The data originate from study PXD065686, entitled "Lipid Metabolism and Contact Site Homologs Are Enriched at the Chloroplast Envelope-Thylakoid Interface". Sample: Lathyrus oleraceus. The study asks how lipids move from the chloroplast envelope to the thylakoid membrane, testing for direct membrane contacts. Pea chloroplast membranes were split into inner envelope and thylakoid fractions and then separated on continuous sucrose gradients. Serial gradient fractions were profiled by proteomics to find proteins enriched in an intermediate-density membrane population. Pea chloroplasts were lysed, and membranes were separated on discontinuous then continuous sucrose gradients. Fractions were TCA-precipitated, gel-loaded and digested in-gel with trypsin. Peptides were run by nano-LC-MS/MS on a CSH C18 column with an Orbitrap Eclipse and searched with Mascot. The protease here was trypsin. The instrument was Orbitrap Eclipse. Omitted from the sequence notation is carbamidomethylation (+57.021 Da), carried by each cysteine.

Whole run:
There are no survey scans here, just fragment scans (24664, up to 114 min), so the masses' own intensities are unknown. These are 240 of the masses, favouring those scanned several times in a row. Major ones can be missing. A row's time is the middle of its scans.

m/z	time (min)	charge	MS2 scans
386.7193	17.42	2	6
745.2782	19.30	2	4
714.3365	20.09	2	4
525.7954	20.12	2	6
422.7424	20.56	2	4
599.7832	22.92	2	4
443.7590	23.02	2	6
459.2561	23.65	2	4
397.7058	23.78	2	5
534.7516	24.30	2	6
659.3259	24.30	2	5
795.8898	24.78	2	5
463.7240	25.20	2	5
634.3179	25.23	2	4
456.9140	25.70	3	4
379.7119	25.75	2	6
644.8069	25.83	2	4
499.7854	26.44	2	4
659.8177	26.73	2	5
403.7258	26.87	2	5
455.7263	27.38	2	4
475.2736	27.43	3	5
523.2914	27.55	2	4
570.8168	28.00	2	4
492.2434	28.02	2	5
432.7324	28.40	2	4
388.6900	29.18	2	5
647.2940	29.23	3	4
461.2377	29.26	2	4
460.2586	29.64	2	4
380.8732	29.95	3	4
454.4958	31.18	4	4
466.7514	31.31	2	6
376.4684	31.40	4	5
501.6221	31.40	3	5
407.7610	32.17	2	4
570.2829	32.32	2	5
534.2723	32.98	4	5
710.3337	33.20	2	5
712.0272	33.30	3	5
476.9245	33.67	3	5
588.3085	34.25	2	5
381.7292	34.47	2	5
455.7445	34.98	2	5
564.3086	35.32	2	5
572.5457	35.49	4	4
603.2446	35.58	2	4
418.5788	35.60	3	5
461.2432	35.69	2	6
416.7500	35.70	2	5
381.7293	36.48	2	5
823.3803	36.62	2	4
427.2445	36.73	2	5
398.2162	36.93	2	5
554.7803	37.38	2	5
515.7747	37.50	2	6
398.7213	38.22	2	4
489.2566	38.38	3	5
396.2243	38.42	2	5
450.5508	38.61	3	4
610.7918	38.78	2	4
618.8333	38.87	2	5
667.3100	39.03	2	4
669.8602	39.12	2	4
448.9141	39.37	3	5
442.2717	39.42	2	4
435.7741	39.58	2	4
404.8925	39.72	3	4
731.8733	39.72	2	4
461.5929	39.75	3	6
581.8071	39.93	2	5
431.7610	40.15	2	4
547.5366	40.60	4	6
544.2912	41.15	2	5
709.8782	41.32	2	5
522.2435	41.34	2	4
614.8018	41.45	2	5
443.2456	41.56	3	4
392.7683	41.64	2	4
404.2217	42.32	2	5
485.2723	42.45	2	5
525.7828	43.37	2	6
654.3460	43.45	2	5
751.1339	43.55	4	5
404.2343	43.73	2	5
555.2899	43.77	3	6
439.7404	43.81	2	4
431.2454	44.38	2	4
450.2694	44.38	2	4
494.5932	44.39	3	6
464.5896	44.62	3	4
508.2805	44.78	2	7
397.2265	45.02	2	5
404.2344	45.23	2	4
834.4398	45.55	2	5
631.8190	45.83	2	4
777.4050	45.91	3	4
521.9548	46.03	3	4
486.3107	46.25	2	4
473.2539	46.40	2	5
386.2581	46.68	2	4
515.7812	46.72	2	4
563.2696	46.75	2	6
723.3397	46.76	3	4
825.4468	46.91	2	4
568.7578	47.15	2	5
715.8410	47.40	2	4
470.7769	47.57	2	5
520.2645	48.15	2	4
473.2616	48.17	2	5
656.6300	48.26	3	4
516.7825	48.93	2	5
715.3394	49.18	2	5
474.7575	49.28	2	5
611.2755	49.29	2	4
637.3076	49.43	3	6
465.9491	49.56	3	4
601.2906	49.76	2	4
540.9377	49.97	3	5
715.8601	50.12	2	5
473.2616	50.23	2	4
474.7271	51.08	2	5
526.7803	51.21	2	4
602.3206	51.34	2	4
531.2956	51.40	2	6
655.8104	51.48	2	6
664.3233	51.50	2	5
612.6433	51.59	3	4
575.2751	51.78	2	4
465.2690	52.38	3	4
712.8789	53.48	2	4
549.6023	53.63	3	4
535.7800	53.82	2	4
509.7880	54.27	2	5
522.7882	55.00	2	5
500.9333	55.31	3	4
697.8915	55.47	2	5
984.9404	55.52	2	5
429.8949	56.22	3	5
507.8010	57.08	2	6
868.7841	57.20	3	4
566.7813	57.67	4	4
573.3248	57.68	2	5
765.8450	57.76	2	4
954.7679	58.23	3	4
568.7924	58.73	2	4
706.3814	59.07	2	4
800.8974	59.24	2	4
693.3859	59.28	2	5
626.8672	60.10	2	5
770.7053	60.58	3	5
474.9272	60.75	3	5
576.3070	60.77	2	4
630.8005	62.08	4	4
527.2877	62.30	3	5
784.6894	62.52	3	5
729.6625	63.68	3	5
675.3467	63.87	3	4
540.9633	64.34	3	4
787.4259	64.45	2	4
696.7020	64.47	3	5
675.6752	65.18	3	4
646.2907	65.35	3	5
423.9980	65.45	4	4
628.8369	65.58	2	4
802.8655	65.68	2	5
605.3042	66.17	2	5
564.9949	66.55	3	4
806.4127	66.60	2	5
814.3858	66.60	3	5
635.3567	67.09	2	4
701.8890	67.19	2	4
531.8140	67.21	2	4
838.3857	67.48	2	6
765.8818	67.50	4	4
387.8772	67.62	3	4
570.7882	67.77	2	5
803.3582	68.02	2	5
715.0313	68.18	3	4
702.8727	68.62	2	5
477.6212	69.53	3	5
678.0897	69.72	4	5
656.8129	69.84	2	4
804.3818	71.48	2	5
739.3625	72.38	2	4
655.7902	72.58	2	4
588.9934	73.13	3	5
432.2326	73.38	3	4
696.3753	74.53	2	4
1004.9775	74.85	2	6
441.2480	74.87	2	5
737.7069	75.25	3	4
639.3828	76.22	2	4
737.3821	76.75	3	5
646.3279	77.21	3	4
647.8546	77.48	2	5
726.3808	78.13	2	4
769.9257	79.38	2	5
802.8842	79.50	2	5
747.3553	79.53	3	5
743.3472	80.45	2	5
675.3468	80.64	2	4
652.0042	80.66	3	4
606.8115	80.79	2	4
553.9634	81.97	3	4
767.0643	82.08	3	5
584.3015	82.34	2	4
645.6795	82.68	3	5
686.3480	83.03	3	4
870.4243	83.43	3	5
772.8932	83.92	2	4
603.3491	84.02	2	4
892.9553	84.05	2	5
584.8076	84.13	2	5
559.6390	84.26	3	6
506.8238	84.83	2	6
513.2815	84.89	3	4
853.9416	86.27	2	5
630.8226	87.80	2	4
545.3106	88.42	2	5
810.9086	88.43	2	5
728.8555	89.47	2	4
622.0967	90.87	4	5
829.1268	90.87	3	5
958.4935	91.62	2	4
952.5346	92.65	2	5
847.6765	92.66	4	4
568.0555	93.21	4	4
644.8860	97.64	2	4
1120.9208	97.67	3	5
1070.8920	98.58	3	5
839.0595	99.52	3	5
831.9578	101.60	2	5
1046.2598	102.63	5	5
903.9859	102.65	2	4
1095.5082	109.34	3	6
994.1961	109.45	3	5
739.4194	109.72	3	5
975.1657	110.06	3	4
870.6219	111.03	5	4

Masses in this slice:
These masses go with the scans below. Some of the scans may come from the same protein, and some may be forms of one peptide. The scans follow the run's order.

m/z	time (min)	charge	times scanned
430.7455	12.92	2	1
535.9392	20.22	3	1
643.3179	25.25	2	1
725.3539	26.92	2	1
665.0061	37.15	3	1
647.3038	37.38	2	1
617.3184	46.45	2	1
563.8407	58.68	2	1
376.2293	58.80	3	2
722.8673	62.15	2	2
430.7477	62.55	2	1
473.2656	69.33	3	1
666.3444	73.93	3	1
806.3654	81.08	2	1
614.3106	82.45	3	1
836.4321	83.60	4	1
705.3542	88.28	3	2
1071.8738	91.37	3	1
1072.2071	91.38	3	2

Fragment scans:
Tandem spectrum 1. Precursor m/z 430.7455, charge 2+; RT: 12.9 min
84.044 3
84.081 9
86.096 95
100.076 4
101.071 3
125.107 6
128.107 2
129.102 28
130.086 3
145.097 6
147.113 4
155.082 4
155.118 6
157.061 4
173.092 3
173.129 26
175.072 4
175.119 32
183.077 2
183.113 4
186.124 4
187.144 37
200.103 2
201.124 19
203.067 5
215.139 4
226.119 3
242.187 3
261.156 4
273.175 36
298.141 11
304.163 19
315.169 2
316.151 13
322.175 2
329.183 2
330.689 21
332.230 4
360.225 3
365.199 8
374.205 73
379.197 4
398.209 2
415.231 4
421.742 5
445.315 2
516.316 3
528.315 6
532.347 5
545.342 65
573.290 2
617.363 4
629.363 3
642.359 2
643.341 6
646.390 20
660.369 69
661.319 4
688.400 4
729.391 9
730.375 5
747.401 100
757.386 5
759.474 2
Assigned peaks: 175.119 -> y1; 304.163 -> y2; 545.342 -> y4; 273.175 -> y4(2+); 660.369 -> y5; 330.689 -> y5(2+); 747.401 -> y6; 374.205 -> y6(2+); 201.124 -> b2; 316.151 -> b3; 415.231 -> y3-NH3; 528.315 -> y4-NH3; 642.359 -> y5-H2O; 643.341 -> y5-NH3; 322.175 -> y5-NH3(2+); 729.391 -> y6-H2O; 730.375 -> y6-NH3; 365.199 -> y6-H2O(2+); 183.113 -> b2-H2O; 298.141 -> b3-H2O; 173.129 -> a2; 421.742 -> precursor-H2O(2+); 175.072 -> internal-SD-CO; 203.067 -> internal-SD; 242.187 -> internal-LK; 84.044 -> imm. E-H2O; 84.081 -> imm. K-NH3; 86.096 -> imm. L/I
Possible peptides: {"LSDLKER": "fairly high, 85%"}
Source protein: Uncharacterized protein (KIW84_032157, A0A9D4XUD1)

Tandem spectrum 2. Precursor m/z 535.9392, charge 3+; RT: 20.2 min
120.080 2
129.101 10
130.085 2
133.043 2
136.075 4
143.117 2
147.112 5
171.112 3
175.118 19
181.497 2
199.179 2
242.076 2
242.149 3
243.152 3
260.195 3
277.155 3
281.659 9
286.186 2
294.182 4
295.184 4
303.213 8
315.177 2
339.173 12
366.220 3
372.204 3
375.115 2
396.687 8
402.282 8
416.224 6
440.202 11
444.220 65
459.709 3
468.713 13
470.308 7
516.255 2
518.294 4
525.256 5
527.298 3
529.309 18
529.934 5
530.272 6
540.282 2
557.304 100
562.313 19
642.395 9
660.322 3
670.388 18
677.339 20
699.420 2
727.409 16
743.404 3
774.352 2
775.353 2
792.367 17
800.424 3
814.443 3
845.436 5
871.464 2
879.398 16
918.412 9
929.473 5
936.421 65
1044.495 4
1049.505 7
Assigned peaks: 175.118 -> y1; 303.213 -> y2; 402.282 -> y3; 562.313 -> y4; 281.659 -> y4(2+); 677.339 -> y5; 339.173 -> y5(2+); 792.367 -> y6; 396.687 -> y6(2+); 879.398 -> y7; 440.202 -> y7(2+); 936.421 -> y8; 468.713 -> y8(2+); 1049.505 -> y9; 525.256 -> y9(2+); 315.177 -> b3; 444.220 -> b4; 557.304 -> b5; 670.388 -> b6; 727.409 -> b7; 814.443 -> b8; 929.473 -> b9; 1044.495 -> b10; 286.186 -> y2-NH3; 774.352 -> y6-H2O; 918.412 -> y8-H2O; 459.709 -> y8-H2O(2+); 516.255 -> y9-H2O(2+); 540.282 -> b5-NH3; 416.224 -> a4; 529.309 -> a5; 642.395 -> a6; 529.934 -> precursor-H2O(3+); 143.117 -> internal-LG-CO; 171.112 -> internal-LG; 375.115 -> internal-GSDD; 133.043 -> imm. C(cam); 530.272 -> precursor-H2O(3+) iso1
Possible peptides: {"RASELLGSDDCVKR": "high, 99%"}
Source protein: Uncharacterized protein (KIW84_032157, A0A9D4XUD1)

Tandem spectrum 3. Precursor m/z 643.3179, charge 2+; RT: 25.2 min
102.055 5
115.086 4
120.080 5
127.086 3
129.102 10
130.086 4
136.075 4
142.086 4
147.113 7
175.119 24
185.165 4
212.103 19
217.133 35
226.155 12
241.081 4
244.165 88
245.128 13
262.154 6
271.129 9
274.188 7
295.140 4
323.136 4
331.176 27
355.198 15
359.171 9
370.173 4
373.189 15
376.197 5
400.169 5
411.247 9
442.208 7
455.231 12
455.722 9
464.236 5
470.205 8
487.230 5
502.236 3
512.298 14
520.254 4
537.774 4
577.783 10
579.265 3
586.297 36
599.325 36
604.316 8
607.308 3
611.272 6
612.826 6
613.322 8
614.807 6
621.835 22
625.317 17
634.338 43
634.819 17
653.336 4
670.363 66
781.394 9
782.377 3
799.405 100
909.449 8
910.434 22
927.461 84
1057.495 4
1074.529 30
Assigned peaks: 175.119 -> y1; 274.188 -> y2; 411.247 -> y3; 512.298 -> y4; 599.325 -> y5; 670.363 -> y6; 799.405 -> y7; 927.461 -> y8; 464.236 -> y8(2+); 1074.529 -> y9; 537.774 -> y9(2+); 586.297 -> y10(2+); 614.807 -> y11(2+); 212.103 -> b3; 359.171 -> b4; 487.230 -> b5; 653.336 -> y6-NH3; 781.394 -> y7-H2O; 782.377 -> y7-NH3; 909.449 -> y8-H2O; 910.434 -> y8-NH3; 455.231 -> y8-H2O(2+); 455.722 -> y8-NH3(2+); 577.783 -> y10-NH3(2+); 470.205 -> b5-NH3; 331.176 -> a4; 217.133 -> internal-PF-CO; 245.128 -> internal-PF; 373.189 -> internal-PFQ; 102.055 -> imm. E; 120.080 -> imm. F
Possible peptides: {"GGPFQEASTHVR": "high, 99%"}
Source protein: Uncharacterized protein (KIW84_050406, A0A9D5AC14)

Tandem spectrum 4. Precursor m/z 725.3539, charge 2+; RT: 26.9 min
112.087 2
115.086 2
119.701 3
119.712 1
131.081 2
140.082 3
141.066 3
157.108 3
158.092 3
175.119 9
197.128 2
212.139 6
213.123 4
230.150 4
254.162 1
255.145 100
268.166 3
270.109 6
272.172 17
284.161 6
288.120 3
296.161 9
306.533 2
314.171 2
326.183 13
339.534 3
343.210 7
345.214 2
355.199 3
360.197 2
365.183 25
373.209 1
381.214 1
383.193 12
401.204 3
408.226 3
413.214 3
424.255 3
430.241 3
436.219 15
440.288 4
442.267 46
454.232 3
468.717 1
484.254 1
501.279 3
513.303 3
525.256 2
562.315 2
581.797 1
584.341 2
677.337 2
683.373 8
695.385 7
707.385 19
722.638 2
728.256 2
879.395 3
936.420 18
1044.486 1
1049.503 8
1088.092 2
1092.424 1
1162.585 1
Compared with scan 2, this peptide measures about 156.10 Da lighter. Shared peaks include that scan's y1, y4, y5, y7, y8, y8(2+), y9 and y9(2+). Shifted by that mass: scan 2's b4 to 288.120 (b3 here), b5 to 401.204 (b4 here).
Assigned peaks: 175.119 -> y1; 562.315 -> y4; 677.337 -> y5; 879.395 -> y7; 936.420 -> y8; 468.717 -> y8(2+); 1049.503 -> y9; 525.256 -> y9(2+); 1162.585 -> y10; 581.797 -> y10(2+); 288.120 -> b3; 401.204 -> b4; 157.108 -> y1-H2O; 158.092 -> y1-NH3; 141.066 -> b2-H2O; 270.109 -> b3-H2O; 383.193 -> b4-H2O; 131.081 -> a2; 373.209 -> a4; 112.087 -> imm. R-NH3
Possible peptides: {"ASELLGSDDCVKR": "high, 99%"}
Source protein: Uncharacterized protein (KIW84_032157, A0A9D4XUD1)

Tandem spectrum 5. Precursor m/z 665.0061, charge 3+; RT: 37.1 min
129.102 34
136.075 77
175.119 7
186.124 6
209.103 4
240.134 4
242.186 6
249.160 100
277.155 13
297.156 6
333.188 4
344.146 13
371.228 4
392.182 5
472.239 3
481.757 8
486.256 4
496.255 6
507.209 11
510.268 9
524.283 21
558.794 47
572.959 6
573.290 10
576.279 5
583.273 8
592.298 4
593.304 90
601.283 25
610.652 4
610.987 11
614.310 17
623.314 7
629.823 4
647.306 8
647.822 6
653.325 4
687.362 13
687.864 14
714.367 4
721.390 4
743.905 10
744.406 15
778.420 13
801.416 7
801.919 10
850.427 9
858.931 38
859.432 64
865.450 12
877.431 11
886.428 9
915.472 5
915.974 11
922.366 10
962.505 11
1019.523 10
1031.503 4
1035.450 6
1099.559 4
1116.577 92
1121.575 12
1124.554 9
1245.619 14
Assigned peaks: 175.119 -> y1; 333.188 -> y3; 496.255 -> y4; 593.304 -> y5; 297.156 -> y5(2+); 778.420 -> y7; 865.450 -> y8; 962.505 -> y9; 481.757 -> y9(2+); 1019.523 -> y10; 510.268 -> y10(2+); 1116.577 -> y11; 558.794 -> y11(2+); 1245.619 -> y12; 623.314 -> y12(2+); 687.362 -> y13(2+); 743.905 -> y14(2+); 801.416 -> y15(2+); 858.931 -> y16(2+); 572.959 -> y16(3+); 915.472 -> y17(2+); 610.652 -> y17(3+); 277.155 -> b2; 392.182 -> b3; 507.209 -> b4; 877.431 -> b7; 1031.503 -> b9; 576.279 -> y5-NH3; 1099.559 -> y11-NH3; 614.310 -> y12-H2O(2+); 249.160 -> a2; 186.124 -> internal-GK; 242.186 -> internal-LK; 344.146 -> internal-IDD; 371.228 -> internal-LKE; 472.239 -> internal-DDLK; 486.256 -> internal-DLKE; 524.283 -> internal-PGPSGK; 136.075 -> imm. Y; 573.290 -> y16(3+) iso1; 687.864 -> y13(2+) iso1; 744.406 -> y14(2+) iso1; 801.919 -> y15(2+) iso1; 859.432 -> y16(2+) iso1; 915.974 -> y17(2+) iso1
Possible peptides: {"YIDDLKEPGPSGKPYSAR": "high, 99%"}
Source protein: Fructose-1,6-bisphosphatase, chloroplastic (FBP, P46275)

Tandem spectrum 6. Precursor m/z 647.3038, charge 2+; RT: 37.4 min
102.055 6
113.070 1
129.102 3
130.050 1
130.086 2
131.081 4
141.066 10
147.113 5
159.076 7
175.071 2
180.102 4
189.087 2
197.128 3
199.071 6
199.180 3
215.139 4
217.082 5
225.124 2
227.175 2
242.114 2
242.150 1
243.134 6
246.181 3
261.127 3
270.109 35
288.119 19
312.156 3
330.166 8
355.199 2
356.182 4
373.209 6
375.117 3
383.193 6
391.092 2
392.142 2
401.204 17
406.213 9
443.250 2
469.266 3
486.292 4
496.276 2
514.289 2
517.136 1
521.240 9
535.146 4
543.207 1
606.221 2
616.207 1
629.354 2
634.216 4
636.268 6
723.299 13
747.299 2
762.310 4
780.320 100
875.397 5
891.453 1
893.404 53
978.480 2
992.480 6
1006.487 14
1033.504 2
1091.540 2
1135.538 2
Relative to scan 4, this peptide measures about 156.10 Da lighter. Recurring here: scan 4's b3 and b4. Moved by the same mass: scan 4's y4 to 406.213 (y3 here), y5 to 521.240 (y4 here), y7 to 723.299 (y6 here), y8 to 780.320 (y7 here), y9 to 893.404 (y8 here).
Assigned peaks: 147.113 -> y1; 246.181 -> y2; 406.213 -> y3; 521.240 -> y4; 636.268 -> y5; 723.299 -> y6; 780.320 -> y7; 893.404 -> y8; 1006.487 -> y9; 1135.538 -> y10; 159.076 -> b2; 288.119 -> b3; 401.204 -> b4; 514.289 -> b5; 129.102 -> y1-H2O; 130.086 -> y1-NH3; 762.310 -> y7-H2O; 875.397 -> y8-H2O; 141.066 -> b2-H2O; 270.109 -> b3-H2O; 383.193 -> b4-H2O; 496.276 -> b5-H2O; 131.081 -> a2; 373.209 -> a4; 486.292 -> a5; 189.087 -> internal-SE-CO; 199.071 -> internal-SE-H2O; 199.180 -> internal-LL-CO; 215.139 -> internal-EL-CO; 217.082 -> internal-SE; 225.124 -> internal-EL-H2O; 227.175 -> internal-LL; 243.134 -> internal-EL; 312.156 -> internal-SEL-H2O; 330.166 -> internal-SEL; 375.117 -> internal-GSDD; 391.092 -> internal-DDC; 443.250 -> internal-SELL; 102.055 -> imm. E
Possible peptides: {"ASELLGSDDCVK": "high, 99%"}
Source protein: Uncharacterized protein (KIW84_032157, A0A9D4XUD1)

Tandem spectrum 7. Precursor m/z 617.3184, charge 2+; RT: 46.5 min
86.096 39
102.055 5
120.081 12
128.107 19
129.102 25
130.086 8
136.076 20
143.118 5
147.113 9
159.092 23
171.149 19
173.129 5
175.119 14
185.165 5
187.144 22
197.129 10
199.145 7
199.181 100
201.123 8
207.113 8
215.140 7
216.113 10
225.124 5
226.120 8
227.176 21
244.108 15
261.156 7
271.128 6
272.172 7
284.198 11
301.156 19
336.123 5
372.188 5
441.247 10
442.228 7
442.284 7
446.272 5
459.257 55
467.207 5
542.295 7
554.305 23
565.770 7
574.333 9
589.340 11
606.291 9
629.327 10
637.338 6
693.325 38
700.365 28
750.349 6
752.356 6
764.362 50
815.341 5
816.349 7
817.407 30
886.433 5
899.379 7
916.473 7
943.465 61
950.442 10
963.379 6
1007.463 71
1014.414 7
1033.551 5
Assigned peaks: 147.113 -> y1; 261.156 -> y2; 459.257 -> y4; 606.291 -> y5; 693.325 -> y6; 764.362 -> y7; 950.442 -> y8; 1007.463 -> y9; 227.176 -> b2; 284.198 -> b3; 129.102 -> y1-H2O; 130.086 -> y1-NH3; 441.247 -> y4-H2O; 442.228 -> y4-NH3; 542.295 -> y5-CH4SO; 629.327 -> y6-CH4SO; 700.365 -> y7-CH4SO; 467.207 -> y8-NH3(2+); 943.465 -> y9-CH4SO; 199.181 -> a2; 216.113 -> internal-GW-CO; 244.108 -> internal-GW; 86.096 -> imm. L/I; 159.092 -> imm. W
Possible peptides: {"LIGWASM[+15.9949]PTNK": "high, 99%"}
Source protein: Uncharacterized protein (KIW84_032157, A0A9D4XUD1)

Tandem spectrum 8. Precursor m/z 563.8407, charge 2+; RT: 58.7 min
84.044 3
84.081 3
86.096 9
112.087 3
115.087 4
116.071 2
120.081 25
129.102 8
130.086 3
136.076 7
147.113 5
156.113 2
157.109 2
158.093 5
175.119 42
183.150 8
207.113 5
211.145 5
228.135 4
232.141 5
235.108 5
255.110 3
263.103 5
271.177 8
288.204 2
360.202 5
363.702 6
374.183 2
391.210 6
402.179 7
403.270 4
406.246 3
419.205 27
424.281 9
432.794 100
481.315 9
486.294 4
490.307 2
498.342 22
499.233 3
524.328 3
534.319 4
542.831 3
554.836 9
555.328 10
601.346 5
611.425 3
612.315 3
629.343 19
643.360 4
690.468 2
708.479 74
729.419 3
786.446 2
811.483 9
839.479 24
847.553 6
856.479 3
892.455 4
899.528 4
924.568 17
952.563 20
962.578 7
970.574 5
Assigned peaks: 175.119 -> y1; 288.204 -> y2; 498.342 -> y4; 611.425 -> y5; 708.479 -> y6; 432.794 -> y7(2+); 490.307 -> y8(2+); 263.103 -> b2; 419.205 -> b3; 629.343 -> b5; 363.702 -> b6(2+); 839.479 -> b7; 952.563 -> b8; 157.109 -> y1-H2O; 158.093 -> y1-NH3; 271.177 -> y2-NH3; 481.315 -> y4-NH3; 847.553 -> y7-NH3; 424.281 -> y7-NH3(2+); 962.578 -> y8-NH3; 402.179 -> b3-NH3; 499.233 -> b4-NH3; 612.315 -> b5-NH3; 235.108 -> a2; 391.210 -> a3; 601.346 -> a5; 811.483 -> a7; 924.568 -> a8; 554.836 -> precursor-H2O(2+); 555.328 -> precursor-NH3(2+); 183.150 -> internal-PI-CO; 211.145 -> internal-PI; 86.096 -> imm. L/I; 112.087 -> imm. R-NH3; 120.081 -> imm. F
Possible peptides: {"FDRPIPLLR": "high, 99%"}
Source protein: Uncharacterized protein (KIW84_032157, A0A9D4XUD1)

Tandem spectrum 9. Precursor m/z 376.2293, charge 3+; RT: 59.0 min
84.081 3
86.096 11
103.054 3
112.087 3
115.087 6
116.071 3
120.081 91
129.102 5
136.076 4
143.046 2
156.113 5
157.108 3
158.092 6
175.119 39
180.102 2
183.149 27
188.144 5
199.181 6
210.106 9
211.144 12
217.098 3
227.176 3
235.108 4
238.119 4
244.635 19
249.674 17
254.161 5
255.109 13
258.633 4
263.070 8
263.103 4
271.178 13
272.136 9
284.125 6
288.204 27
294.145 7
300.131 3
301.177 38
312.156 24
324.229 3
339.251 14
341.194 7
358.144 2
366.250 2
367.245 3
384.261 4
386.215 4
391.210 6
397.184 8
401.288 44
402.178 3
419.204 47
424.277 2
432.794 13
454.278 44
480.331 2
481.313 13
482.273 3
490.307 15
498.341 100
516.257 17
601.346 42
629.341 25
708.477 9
Same neutral mass as scan 8, in a different charge state and at about the same time. The peaks in common include that scan's b3, b5, y1, y2, y4, y6, y7(2+) and y8(2+).
Assigned peaks: 175.119 -> y1; 288.204 -> y2; 401.288 -> y3; 498.341 -> y4; 249.674 -> y4(2+); 708.477 -> y6; 432.794 -> y7(2+); 490.307 -> y8(2+); 263.103 -> b2; 419.204 -> b3; 210.106 -> b3(2+); 516.257 -> b4; 258.633 -> b4(2+); 629.341 -> b5; 157.108 -> y1-H2O; 158.092 -> y1-NH3; 271.178 -> y2-NH3; 384.261 -> y3-NH3; 480.331 -> y4-H2O; 481.313 -> y4-NH3; 424.277 -> y7-NH3(2+); 402.178 -> b3-NH3; 235.108 -> a2; 391.210 -> a3; 601.346 -> a5; 183.149 -> internal-PI-CO; 199.181 -> internal-LL-CO; 211.144 -> internal-PI; 227.176 -> internal-LL; 254.161 -> internal-RP; 272.136 -> internal-DR; 324.229 -> internal-IPL; 367.245 -> internal-RPI; 482.273 -> internal-DRPI; 86.096 -> imm. L/I; 112.087 -> imm. R-NH3; 120.081 -> imm. F
Possible peptides: {"FDRPIPLLR": "high, 99%"}
Source protein: Uncharacterized protein (KIW84_032157, A0A9D4XUD1)

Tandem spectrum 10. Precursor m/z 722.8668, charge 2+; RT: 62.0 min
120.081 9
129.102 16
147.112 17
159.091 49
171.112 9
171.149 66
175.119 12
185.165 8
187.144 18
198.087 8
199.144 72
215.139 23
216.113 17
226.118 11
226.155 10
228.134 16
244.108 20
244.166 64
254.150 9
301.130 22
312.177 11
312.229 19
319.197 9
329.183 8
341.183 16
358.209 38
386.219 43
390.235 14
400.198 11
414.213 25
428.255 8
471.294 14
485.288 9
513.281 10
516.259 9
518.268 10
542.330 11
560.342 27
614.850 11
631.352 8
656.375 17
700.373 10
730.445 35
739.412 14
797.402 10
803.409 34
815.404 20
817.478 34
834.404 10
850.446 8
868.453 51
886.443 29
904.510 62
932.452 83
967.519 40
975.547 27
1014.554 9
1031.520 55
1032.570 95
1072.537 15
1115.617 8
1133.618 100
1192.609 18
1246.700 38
Assigned peaks: 147.112 -> y1; 244.166 -> y2; 358.209 -> y3; 471.294 -> y4; 542.330 -> y5; 656.375 -> y6; 803.409 -> y7; 932.452 -> y8; 1031.520 -> y9; 516.259 -> y9(2+); 171.112 -> b2; 228.134 -> b3; 414.213 -> b4; 513.281 -> b5; 129.102 -> y1-H2O; 226.155 -> y2-H2O; 341.183 -> y3-NH3; 739.412 -> y7-CH4SO; 868.453 -> y8-CH4SO; 967.519 -> y9-CH4SO; 386.219 -> a4; 485.288 -> a5; 301.130 -> internal-GGW; 400.198 -> internal-GGWV; 159.091 -> imm. W
Possible peptides: {"LGGWVEM[+15.9949]NALNPK": "high, 99%"}
Source protein: Uncharacterized protein (KIW84_050406, A0A9D5AC14)

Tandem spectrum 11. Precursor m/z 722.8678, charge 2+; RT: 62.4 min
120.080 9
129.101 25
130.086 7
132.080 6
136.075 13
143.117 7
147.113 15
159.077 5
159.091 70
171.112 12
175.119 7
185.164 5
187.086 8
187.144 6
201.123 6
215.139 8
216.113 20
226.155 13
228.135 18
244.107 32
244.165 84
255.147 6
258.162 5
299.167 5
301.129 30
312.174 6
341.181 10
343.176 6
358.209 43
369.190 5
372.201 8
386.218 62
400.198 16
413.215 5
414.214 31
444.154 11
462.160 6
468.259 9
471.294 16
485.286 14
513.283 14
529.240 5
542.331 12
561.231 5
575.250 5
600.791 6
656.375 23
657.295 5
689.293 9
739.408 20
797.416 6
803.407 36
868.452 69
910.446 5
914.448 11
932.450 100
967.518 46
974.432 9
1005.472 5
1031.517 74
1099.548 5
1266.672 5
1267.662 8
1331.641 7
The same precursor as scan 10 and at about the same time. Shared peaks include scan 10's y2, y3, y4, y5, y6, y7, y8 and y9.
Assigned peaks: 147.113 -> y1; 244.165 -> y2; 358.209 -> y3; 471.294 -> y4; 542.331 -> y5; 656.375 -> y6; 803.407 -> y7; 932.450 -> y8; 1031.517 -> y9; 1331.641 -> y12; 171.112 -> b2; 228.135 -> b3; 414.214 -> b4; 513.283 -> b5; 974.432 -> b9; 129.101 -> y1-H2O; 130.086 -> y1-NH3; 226.155 -> y2-H2O; 341.181 -> y3-NH3; 739.408 -> y7-CH4SO; 868.452 -> y8-CH4SO; 914.448 -> y8-H2O; 967.518 -> y9-CH4SO; 600.791 -> y10-NH3(2+); 910.446 -> b9-CH4SO; 143.117 -> a2; 386.218 -> a4; 485.286 -> a5; 216.113 -> internal-GW-CO; 244.107 -> internal-GW; 301.129 -> internal-GGW; 343.176 -> internal-GWV; 400.198 -> internal-GGWV; 413.215 -> internal-NALN; 159.091 -> imm. W
Possible peptides: {"LGGWVEM[+15.9949]NALNPK": "high, 99%"}
Source protein: Uncharacterized protein (KIW84_050406, A0A9D5AC14)

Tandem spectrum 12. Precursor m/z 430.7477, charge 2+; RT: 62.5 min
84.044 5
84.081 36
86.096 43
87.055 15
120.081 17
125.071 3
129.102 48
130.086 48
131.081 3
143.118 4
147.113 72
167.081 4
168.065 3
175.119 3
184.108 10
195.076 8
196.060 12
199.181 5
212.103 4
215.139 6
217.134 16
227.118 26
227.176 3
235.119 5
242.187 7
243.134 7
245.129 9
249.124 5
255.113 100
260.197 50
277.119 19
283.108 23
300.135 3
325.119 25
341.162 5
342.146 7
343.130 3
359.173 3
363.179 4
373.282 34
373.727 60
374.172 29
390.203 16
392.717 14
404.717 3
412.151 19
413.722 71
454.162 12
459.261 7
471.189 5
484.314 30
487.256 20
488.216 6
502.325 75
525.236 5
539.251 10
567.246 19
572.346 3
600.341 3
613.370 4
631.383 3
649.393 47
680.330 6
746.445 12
Assigned peaks: 147.113 -> y1; 260.197 -> y2; 373.282 -> y3; 502.325 -> y4; 649.393 -> y5; 746.445 -> y6; 373.727 -> y6(2+); 212.103 -> b2; 359.173 -> b3; 488.216 -> b4; 129.102 -> y1-H2O; 130.086 -> y1-NH3; 242.187 -> y2-H2O; 484.314 -> y4-H2O; 631.383 -> y5-H2O; 195.076 -> b2-NH3; 341.162 -> b3-H2O; 342.146 -> b3-NH3; 471.189 -> b4-NH3; 87.055 -> a1; 184.108 -> a2; 199.181 -> internal-IL-CO; 215.139 -> internal-EI-CO; 217.134 -> internal-PF-CO; 227.176 -> internal-IL; 243.134 -> internal-EI; 245.129 -> internal-PF; 249.124 -> internal-FE-CO; 277.119 -> internal-FE; 374.172 -> internal-PFE; 390.203 -> internal-FEI; 487.256 -> internal-PFEI; 600.341 -> internal-PFEIL; 84.044 -> imm. E-H2O; 84.081 -> imm. K-NH3; 86.096 -> imm. L/I; 120.081 -> imm. F
Possible peptides: {"NPFEILK": "high, 99%"}
Source protein: Uncharacterized protein (KIW84_050406, A0A9D5AC14)

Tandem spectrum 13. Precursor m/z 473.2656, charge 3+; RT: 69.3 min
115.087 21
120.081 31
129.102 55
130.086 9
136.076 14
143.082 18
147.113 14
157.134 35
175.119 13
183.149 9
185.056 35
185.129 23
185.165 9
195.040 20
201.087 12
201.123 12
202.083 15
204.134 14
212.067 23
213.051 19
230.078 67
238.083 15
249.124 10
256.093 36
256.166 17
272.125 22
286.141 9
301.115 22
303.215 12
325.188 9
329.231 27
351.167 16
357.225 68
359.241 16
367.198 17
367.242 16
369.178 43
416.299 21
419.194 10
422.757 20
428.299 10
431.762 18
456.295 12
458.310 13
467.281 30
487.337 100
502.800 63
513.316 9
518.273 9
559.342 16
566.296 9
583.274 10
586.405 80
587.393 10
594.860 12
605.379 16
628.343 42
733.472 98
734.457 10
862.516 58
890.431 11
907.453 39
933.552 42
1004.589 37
Assigned peaks: 147.113 -> y1; 303.215 -> y2; 416.299 -> y3; 487.337 -> y4; 586.405 -> y5; 733.472 -> y6; 367.242 -> y6(2+); 862.516 -> y7; 431.762 -> y7(2+); 933.552 -> y8; 467.281 -> y8(2+); 1004.589 -> y9; 502.800 -> y9(2+); 559.342 -> y10(2+); 594.860 -> y11(2+); 230.078 -> b2; 301.115 -> b3; 129.102 -> y1-H2O; 130.086 -> y1-NH3; 422.757 -> y7-H2O(2+); 212.067 -> b2-H2O; 213.051 -> b2-NH3; 202.083 -> a2; 115.087 -> internal-AA-CO; 143.082 -> internal-AA; 157.134 -> internal-AL-CO; 185.129 -> internal-AL; 201.087 -> internal-AE; 256.166 -> internal-ALA; 272.125 -> internal-AAE; 419.194 -> internal-AAEF; 120.081 -> imm. F
Possible peptides: {"DNALAAEFVAIRK": "high, 99%"}
Source protein: Uncharacterized protein (KIW84_050406, A0A9D5AC14)
Probable second peptide in the scan: RTVVGDLLKPLNSEYGK/4 at m/z 473.02, with 204.134 -> y2; 357.225 -> b3; 367.198 -> y3; 456.295 -> b4; 513.316 -> b5; 583.274 -> y5; 628.343 -> b6; 907.453 -> y8

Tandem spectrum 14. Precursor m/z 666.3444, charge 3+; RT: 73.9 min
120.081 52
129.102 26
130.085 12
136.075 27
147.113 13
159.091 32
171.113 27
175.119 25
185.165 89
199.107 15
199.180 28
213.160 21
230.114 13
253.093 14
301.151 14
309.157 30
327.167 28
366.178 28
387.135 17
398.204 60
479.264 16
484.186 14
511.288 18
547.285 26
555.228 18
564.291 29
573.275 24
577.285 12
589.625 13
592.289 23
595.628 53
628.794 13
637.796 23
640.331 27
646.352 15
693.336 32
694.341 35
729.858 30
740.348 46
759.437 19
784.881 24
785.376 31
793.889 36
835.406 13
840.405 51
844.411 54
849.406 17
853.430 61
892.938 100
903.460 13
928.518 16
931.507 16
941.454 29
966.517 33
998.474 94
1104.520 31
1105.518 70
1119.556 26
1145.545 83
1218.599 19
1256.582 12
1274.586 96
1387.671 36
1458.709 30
Assigned peaks: 175.119 -> y1; 564.291 -> y4; 693.336 -> y5; 840.405 -> y6; 941.454 -> y7; 998.474 -> y8; 1145.545 -> y9; 573.275 -> y9(2+); 1274.586 -> y10; 637.796 -> y10(2+); 1387.671 -> y11; 694.341 -> y11(2+); 1458.709 -> y12; 729.858 -> y12(2+); 793.889 -> y13(2+); 844.411 -> y14(2+); 892.938 -> y15(2+); 595.628 -> y15(3+); 213.160 -> b2; 1256.582 -> y10-H2O; 628.794 -> y10-H2O(2+); 784.881 -> y13-H2O(2+); 785.376 -> y13-NH3(2+); 835.406 -> y14-H2O(2+); 185.165 -> a2; 171.113 -> internal-PT-CO; 199.107 -> internal-PT; 230.114 -> internal-TQ; 301.151 -> internal-TQA; 309.157 -> internal-PTQ-H2O; 327.167 -> internal-PTQ; 398.204 -> internal-PTQA; 511.288 -> internal-PTQAI; 640.331 -> internal-PTQAIE; 120.081 -> imm. F
Possible peptides: {"IVPTQAIEFGTFECTKR": "high, 99%"}
Source protein: Mitochondrial adenine nucleotide transporter BTL1 (KIW84_076869, A0A9D5A422)

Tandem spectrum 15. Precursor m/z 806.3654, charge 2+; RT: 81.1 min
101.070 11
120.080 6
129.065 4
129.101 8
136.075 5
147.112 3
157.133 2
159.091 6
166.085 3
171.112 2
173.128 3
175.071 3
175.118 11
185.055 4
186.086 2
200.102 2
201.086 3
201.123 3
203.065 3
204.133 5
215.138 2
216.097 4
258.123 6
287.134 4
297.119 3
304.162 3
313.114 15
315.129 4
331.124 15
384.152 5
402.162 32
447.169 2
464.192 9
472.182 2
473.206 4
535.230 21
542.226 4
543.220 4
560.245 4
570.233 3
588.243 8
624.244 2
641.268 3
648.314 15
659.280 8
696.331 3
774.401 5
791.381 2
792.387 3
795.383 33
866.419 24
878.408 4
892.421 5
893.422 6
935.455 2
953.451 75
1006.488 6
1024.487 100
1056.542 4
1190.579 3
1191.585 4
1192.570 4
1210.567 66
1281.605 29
Assigned peaks: 175.118 -> y1; 304.162 -> y2; 464.192 -> y3; 535.230 -> y4; 648.314 -> y5; 795.383 -> y6; 866.419 -> y7; 953.451 -> y8; 1024.487 -> y9; 1210.567 -> y10; 1281.605 -> y11; 203.065 -> b2; 331.124 -> b3; 402.162 -> b4; 588.243 -> b5; 659.280 -> b6; 287.134 -> y2-NH3; 447.169 -> y3-NH3; 696.331 -> y12-H2O(2+); 185.055 -> b2-H2O; 313.114 -> b3-H2O; 384.152 -> b4-H2O; 570.233 -> b5-H2O; 641.268 -> b6-H2O; 175.071 -> a2; 560.245 -> a5; 200.102 -> internal-QA; 216.097 -> internal-SQ; 258.123 -> internal-AW; 101.070 -> imm. Q; 120.080 -> imm. F; 159.091 -> imm. W
Possible peptides: {"DSQAWASAFIACER": "high, 99%"}
Source protein: Uncharacterized protein (KIW84_032157, A0A9D4XUD1)

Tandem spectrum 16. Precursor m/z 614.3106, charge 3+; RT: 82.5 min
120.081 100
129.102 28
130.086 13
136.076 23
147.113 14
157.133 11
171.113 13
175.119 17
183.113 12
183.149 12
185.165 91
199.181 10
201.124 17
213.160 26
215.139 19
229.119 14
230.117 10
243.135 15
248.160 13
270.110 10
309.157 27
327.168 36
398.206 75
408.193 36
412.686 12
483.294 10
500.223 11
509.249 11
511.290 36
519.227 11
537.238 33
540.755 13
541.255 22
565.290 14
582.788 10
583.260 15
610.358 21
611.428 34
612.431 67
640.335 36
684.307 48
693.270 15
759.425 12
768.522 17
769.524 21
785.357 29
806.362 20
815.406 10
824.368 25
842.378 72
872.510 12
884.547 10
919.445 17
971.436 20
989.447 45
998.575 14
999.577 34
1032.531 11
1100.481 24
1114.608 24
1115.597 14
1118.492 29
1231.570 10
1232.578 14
Compared with scan 14, the neutral mass is about 156.10 Da lighter. Recurring here: that scan's b2. Moved by the same mass: that scan's y4 to 408.193 (y3 here), y5 to 537.238 (y4 here), y6 to 684.307 (y5 here), y7 to 785.357 (y6 here), y8 to 842.378 (y7 here).
Assigned peaks: 147.113 -> y1; 248.160 -> y2; 408.193 -> y3; 537.238 -> y4; 684.307 -> y5; 785.357 -> y6; 842.378 -> y7; 989.447 -> y8; 1118.492 -> y9; 1231.570 -> y10; 213.160 -> b2; 610.358 -> b6; 129.102 -> y1-H2O; 130.086 -> y1-NH3; 519.227 -> y4-H2O; 824.368 -> y7-H2O; 412.686 -> y7-H2O(2+); 971.436 -> y8-H2O; 1100.481 -> y9-H2O; 806.362 -> y14-NH3(2+); 185.165 -> a2; 215.139 -> internal-IE-CO; 243.135 -> internal-IE; 309.157 -> internal-PTQ-H2O; 327.168 -> internal-PTQ; 398.206 -> internal-PTQA; 511.290 -> internal-PTQAI; 640.335 -> internal-PTQAIE; 120.081 -> imm. F; 1232.578 -> y10 iso1
Possible peptides: {"IVPTQAIEFGTFECTK": "high, 99%"}
Source protein: Mitochondrial adenine nucleotide transporter BTL1 (KIW84_076869, A0A9D5A422)

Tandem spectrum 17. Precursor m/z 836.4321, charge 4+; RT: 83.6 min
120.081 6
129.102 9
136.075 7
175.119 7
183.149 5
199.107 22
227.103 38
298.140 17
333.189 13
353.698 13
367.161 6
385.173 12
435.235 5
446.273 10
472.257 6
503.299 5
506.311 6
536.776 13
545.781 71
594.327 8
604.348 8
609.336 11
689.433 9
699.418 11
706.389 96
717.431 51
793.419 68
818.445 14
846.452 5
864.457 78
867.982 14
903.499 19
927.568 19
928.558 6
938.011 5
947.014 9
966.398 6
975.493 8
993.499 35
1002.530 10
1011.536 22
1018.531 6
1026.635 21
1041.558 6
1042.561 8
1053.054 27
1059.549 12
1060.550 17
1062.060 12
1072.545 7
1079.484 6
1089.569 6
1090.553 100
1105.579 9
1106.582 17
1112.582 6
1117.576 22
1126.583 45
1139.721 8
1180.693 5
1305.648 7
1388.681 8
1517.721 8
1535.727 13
Assigned peaks: 175.119 -> y1; 333.189 -> y3; 446.273 -> y4; 609.336 -> y5; 706.389 -> y6; 353.698 -> y6(2+); 793.419 -> y7; 864.457 -> y8; 993.499 -> y9; 1090.553 -> y10; 545.781 -> y10(2+); 503.299 -> b5; 604.348 -> b6; 717.431 -> b7; 927.568 -> b9; 1026.635 -> b10; 1139.721 -> b11; 867.982 -> b16(2+); 903.499 -> b17(2+); 947.014 -> b18(2+); 1011.536 -> b19(2+); 1062.060 -> b20(2+); 1126.583 -> b21(2+); 846.452 -> y8-H2O; 975.493 -> y9-H2O; 1072.545 -> y10-H2O; 536.776 -> y10-H2O(2+); 699.418 -> b7-H2O; 938.011 -> b18-H2O(2+); 1002.530 -> b19-H2O(2+); 1053.054 -> b20-H2O(2+); 1117.576 -> b21-H2O(2+); 689.433 -> a7; 199.107 -> internal-EP-CO; 227.103 -> internal-EP; 298.140 -> internal-PEA; 385.173 -> internal-PEAS; 120.081 -> imm. F; 136.075 -> imm. Y
Possible peptides: {"KVGAFTIPLVLSNQHEASETEPEASPYIGTR isolated at M+1": "high, 99%"}
Source protein: Uncharacterized protein (KIW84_050406, A0A9D5AC14)

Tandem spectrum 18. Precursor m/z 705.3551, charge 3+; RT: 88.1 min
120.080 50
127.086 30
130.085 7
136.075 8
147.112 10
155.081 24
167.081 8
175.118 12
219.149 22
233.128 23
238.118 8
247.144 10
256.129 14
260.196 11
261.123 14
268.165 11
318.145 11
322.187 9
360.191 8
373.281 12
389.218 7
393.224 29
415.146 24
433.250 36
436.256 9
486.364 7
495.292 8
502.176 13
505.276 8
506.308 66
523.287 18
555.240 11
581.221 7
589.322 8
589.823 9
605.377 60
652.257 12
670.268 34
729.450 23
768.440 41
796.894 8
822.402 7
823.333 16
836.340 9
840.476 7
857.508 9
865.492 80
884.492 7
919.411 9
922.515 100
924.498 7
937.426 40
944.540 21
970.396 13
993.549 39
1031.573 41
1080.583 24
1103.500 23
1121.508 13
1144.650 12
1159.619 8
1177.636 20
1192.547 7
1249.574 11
Assigned peaks: 175.118 -> y1; 322.187 -> y2; 393.224 -> y3; 506.308 -> y4; 605.377 -> y5; 768.440 -> y6; 865.492 -> y7; 433.250 -> y7(2+); 922.515 -> y8; 993.549 -> y9; 1080.583 -> y10; 1177.636 -> y11; 589.322 -> y11(2+); 155.081 -> b2; 268.165 -> b3; 436.256 -> b5; 523.287 -> b6; 822.402 -> b9; 937.426 -> b10; 1121.508 -> b12; 1192.547 -> b13; 1249.574 -> b14; 1159.619 -> y11-H2O; 505.276 -> b6-H2O; 919.411 -> b10-H2O; 1103.500 -> b12-H2O; 127.086 -> a2; 495.292 -> a6; 233.128 -> internal-PY-CO; 238.118 -> internal-PAS-H2O; 256.129 -> internal-PAS; 261.123 -> internal-PY; 318.145 -> internal-GPY; 360.191 -> internal-PYV; 415.146 -> internal-PSDD; 555.240 -> internal-PASPSD; 120.080 -> imm. F; 136.075 -> imm. Y; 589.823 -> y11(2+) iso1
Possible peptides: {"GPLPASPSDDPSAGPYVLAFR": "high, 99%"}
Source protein: Uncharacterized protein (KIW84_032157, A0A9D4XUD1)
Probable second peptide in the scan: VFEQDM[+15.9949]GFLSSQNEILLK/3 at m/z 705.35, with 147.112 -> y1; 247.144 -> b2; 260.196 -> y2; 373.281 -> y3; 486.364 -> y4; 729.450 -> y6; 823.333 -> b7; 857.508 -> y7; 944.540 -> y8; 970.396 -> b8; 1031.573 -> y9; 1144.650 -> y10

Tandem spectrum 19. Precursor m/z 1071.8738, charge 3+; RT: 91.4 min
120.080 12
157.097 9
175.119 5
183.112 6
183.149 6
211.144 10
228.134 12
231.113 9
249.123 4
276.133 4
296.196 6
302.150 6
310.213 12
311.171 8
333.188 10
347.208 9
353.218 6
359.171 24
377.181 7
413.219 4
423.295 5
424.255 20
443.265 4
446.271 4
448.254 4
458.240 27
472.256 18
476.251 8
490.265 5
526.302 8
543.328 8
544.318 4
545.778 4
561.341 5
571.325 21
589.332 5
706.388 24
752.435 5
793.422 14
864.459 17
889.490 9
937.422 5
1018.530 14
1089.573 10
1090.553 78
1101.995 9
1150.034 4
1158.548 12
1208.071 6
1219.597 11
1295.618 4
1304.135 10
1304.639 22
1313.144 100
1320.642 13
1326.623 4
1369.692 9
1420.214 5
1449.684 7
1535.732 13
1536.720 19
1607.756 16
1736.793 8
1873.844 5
Assigned peaks: 175.119 -> y1; 333.188 -> y3; 446.271 -> y4; 706.388 -> y6; 793.422 -> y7; 864.459 -> y8; 1090.553 -> y10; 545.778 -> y10(2+); 1219.597 -> y11; 1320.642 -> y12; 1449.684 -> y13; 1536.720 -> y14; 1607.756 -> y15; 1736.793 -> y16; 1873.844 -> y17; 937.422 -> y17(2+); 1101.995 -> y20(2+); 1158.548 -> y21(2+); 1208.071 -> y22(2+); 1313.144 -> y24(2+); 1369.692 -> y25(2+); 1420.214 -> y26(2+); 157.097 -> b2; 228.134 -> b3; 476.251 -> b5; 589.332 -> b6; 1150.034 -> y21-NH3(2+); 1304.135 -> y24-H2O(2+); 1304.639 -> y24-NH3(2+); 458.240 -> b5-H2O; 571.325 -> b6-H2O; 448.254 -> a5; 561.341 -> a6; 183.149 -> internal-IP-CO; 211.144 -> internal-IP; 231.113 -> internal-FT-H2O; 249.123 -> internal-FT; 276.133 -> internal-GAF; 310.213 -> internal-PLV; 377.181 -> internal-GAFT; 423.295 -> internal-IPLV; 120.080 -> imm. F
Possible peptides: {"VGAFTIPLVLSNQHEASETEPEASPYIGTR": "high, 99%"}
Source protein: Uncharacterized protein (KIW84_050406, A0A9D5AC14)

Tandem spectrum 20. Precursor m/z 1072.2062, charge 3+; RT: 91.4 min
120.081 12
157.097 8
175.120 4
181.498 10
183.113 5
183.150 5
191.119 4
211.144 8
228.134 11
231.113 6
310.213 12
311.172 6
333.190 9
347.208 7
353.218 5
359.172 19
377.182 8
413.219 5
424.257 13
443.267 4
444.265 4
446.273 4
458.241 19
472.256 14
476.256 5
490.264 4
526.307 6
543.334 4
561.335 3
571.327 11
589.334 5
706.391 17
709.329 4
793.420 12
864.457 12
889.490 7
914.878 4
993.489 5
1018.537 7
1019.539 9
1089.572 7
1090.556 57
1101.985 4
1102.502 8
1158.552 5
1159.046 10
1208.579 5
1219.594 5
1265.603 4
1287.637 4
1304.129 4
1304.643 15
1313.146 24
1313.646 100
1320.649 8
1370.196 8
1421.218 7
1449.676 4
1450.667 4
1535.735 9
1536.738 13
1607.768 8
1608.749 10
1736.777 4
Compared with scan 19, the neutral mass is about 1.00 Da heavier. Shared peaks include scan 19's y8, y10, y11, y12, y13, y14, y15 and y16. Shifted by that mass, divided by the ion's charge: that scan's y20(2+) to 1102.502, y21(2+) to 1159.046, y22(2+) to 1208.579, y24(2+) to 1313.646, y25(2+) to 1370.196.
Assigned peaks: 175.120 -> y1; 333.190 -> y3; 446.273 -> y4; 706.391 -> y6; 793.420 -> y7; 864.457 -> y8; 993.489 -> y9; 1090.556 -> y10; 1219.594 -> y11; 1320.649 -> y12; 1449.676 -> y13; 1536.738 -> y14; 1607.768 -> y15; 1736.777 -> y16; 1102.502 -> y20(2+); 1159.046 -> y21(2+); 1208.579 -> y22(2+); 1313.646 -> y24(2+); 1370.196 -> y25(2+); 157.097 -> b2; 228.134 -> b3; 476.256 -> b5; 589.334 -> b6; 1304.643 -> y24-H2O(2+); 458.241 -> b5-H2O; 571.327 -> b6-H2O; 183.150 -> internal-IP-CO; 211.144 -> internal-IP; 310.213 -> internal-PLV; 377.182 -> internal-GAFT; 120.081 -> imm. F
Possible peptides: {"VGAFTIPLVLSN[+0.9840]QHEASETEPEASPYIGTR": "low, 60%", "VGAFTIPLVLSNQ[+0.9840]HEASETEPEASPYIGTR": "very low, 25%", "VGAFTIPLVLSNQHEASETEPEASPYIGTR isolated at M+1": "very low, 5%"}
Source protein: Uncharacterized protein (KIW84_050406, A0A9D5AC14)

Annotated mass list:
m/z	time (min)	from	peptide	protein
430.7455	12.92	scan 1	LSDLKER	Uncharacterized protein (A0A9D4XUD1)
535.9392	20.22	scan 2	RASELLGSDDCVKR	Uncharacterized protein (A0A9D4XUD1)
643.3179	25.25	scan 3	GGPFQEASTHVR	Uncharacterized protein (A0A9D5AC14)
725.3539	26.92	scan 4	ASELLGSDDCVKR	Uncharacterized protein (A0A9D4XUD1)
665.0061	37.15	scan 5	YIDDLKEPGPSGKPYSAR	FBP
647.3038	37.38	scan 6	ASELLGSDDCVK	Uncharacterized protein (A0A9D4XUD1)
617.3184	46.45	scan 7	LIGWASM[+15.9949]PTNK	Uncharacterized protein (A0A9D4XUD1)
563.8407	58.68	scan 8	FDRPIPLLR	Uncharacterized protein (A0A9D4XUD1)
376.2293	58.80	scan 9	FDRPIPLLR	Uncharacterized protein (A0A9D4XUD1)
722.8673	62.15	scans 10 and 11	LGGWVEM[+15.9949]NALNPK	Uncharacterized protein (A0A9D5AC14)
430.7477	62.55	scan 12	NPFEILK	Uncharacterized protein (A0A9D5AC14)
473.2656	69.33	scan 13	DNALAAEFVAIRK	Uncharacterized protein (A0A9D5AC14)
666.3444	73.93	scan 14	IVPTQAIEFGTFECTKR	Mitochondrial adenine nucleotide transporter BTL1 (A0A9D5A422)
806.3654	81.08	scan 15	DSQAWASAFIACER	Uncharacterized protein (A0A9D4XUD1)
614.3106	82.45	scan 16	IVPTQAIEFGTFECTK	Mitochondrial adenine nucleotide transporter BTL1 (A0A9D5A422)
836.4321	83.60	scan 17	KVGAFTIPLVLSNQHEASETEPEASPYIGTR isolated at M+1	Uncharacterized protein (A0A9D5AC14)
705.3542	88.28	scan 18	GPLPASPSDDPSAGPYVLAFR	Uncharacterized protein (A0A9D4XUD1)
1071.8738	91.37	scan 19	VGAFTIPLVLSNQHEASETEPEASPYIGTR	Uncharacterized protein (A0A9D5AC14)
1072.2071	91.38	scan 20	VGAFTIPLVLSN[+0.9840]QHEASETEPEASPYIGTR (modification uncertain)	Uncharacterized protein (A0A9D5AC14)

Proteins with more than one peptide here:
- Scans 1, 2, 4, 6, 7, 8, 9, 15 and 18: 8 peptides of Uncharacterized protein (KIW84_032157, A0A9D4XUD1). These scans cover residues 25-68, 103-109, 160-170 and 187-200 of its 211 residues.
- Scans 3, 10, 11, 12, 13, 17, 19 and 20: 6 peptides of Uncharacterized protein (KIW84_050406, A0A9D5AC14). These scans cover residues 27-33, 65-76, 121-133, 274-304 and 326-338 of its 409 residues.
- Scans 14 and 16: 2 peptides of Mitochondrial adenine nucleotide transporter BTL1 (KIW84_076869, A0A9D5A422). These scans cover residues 120-136 of its 355 residues.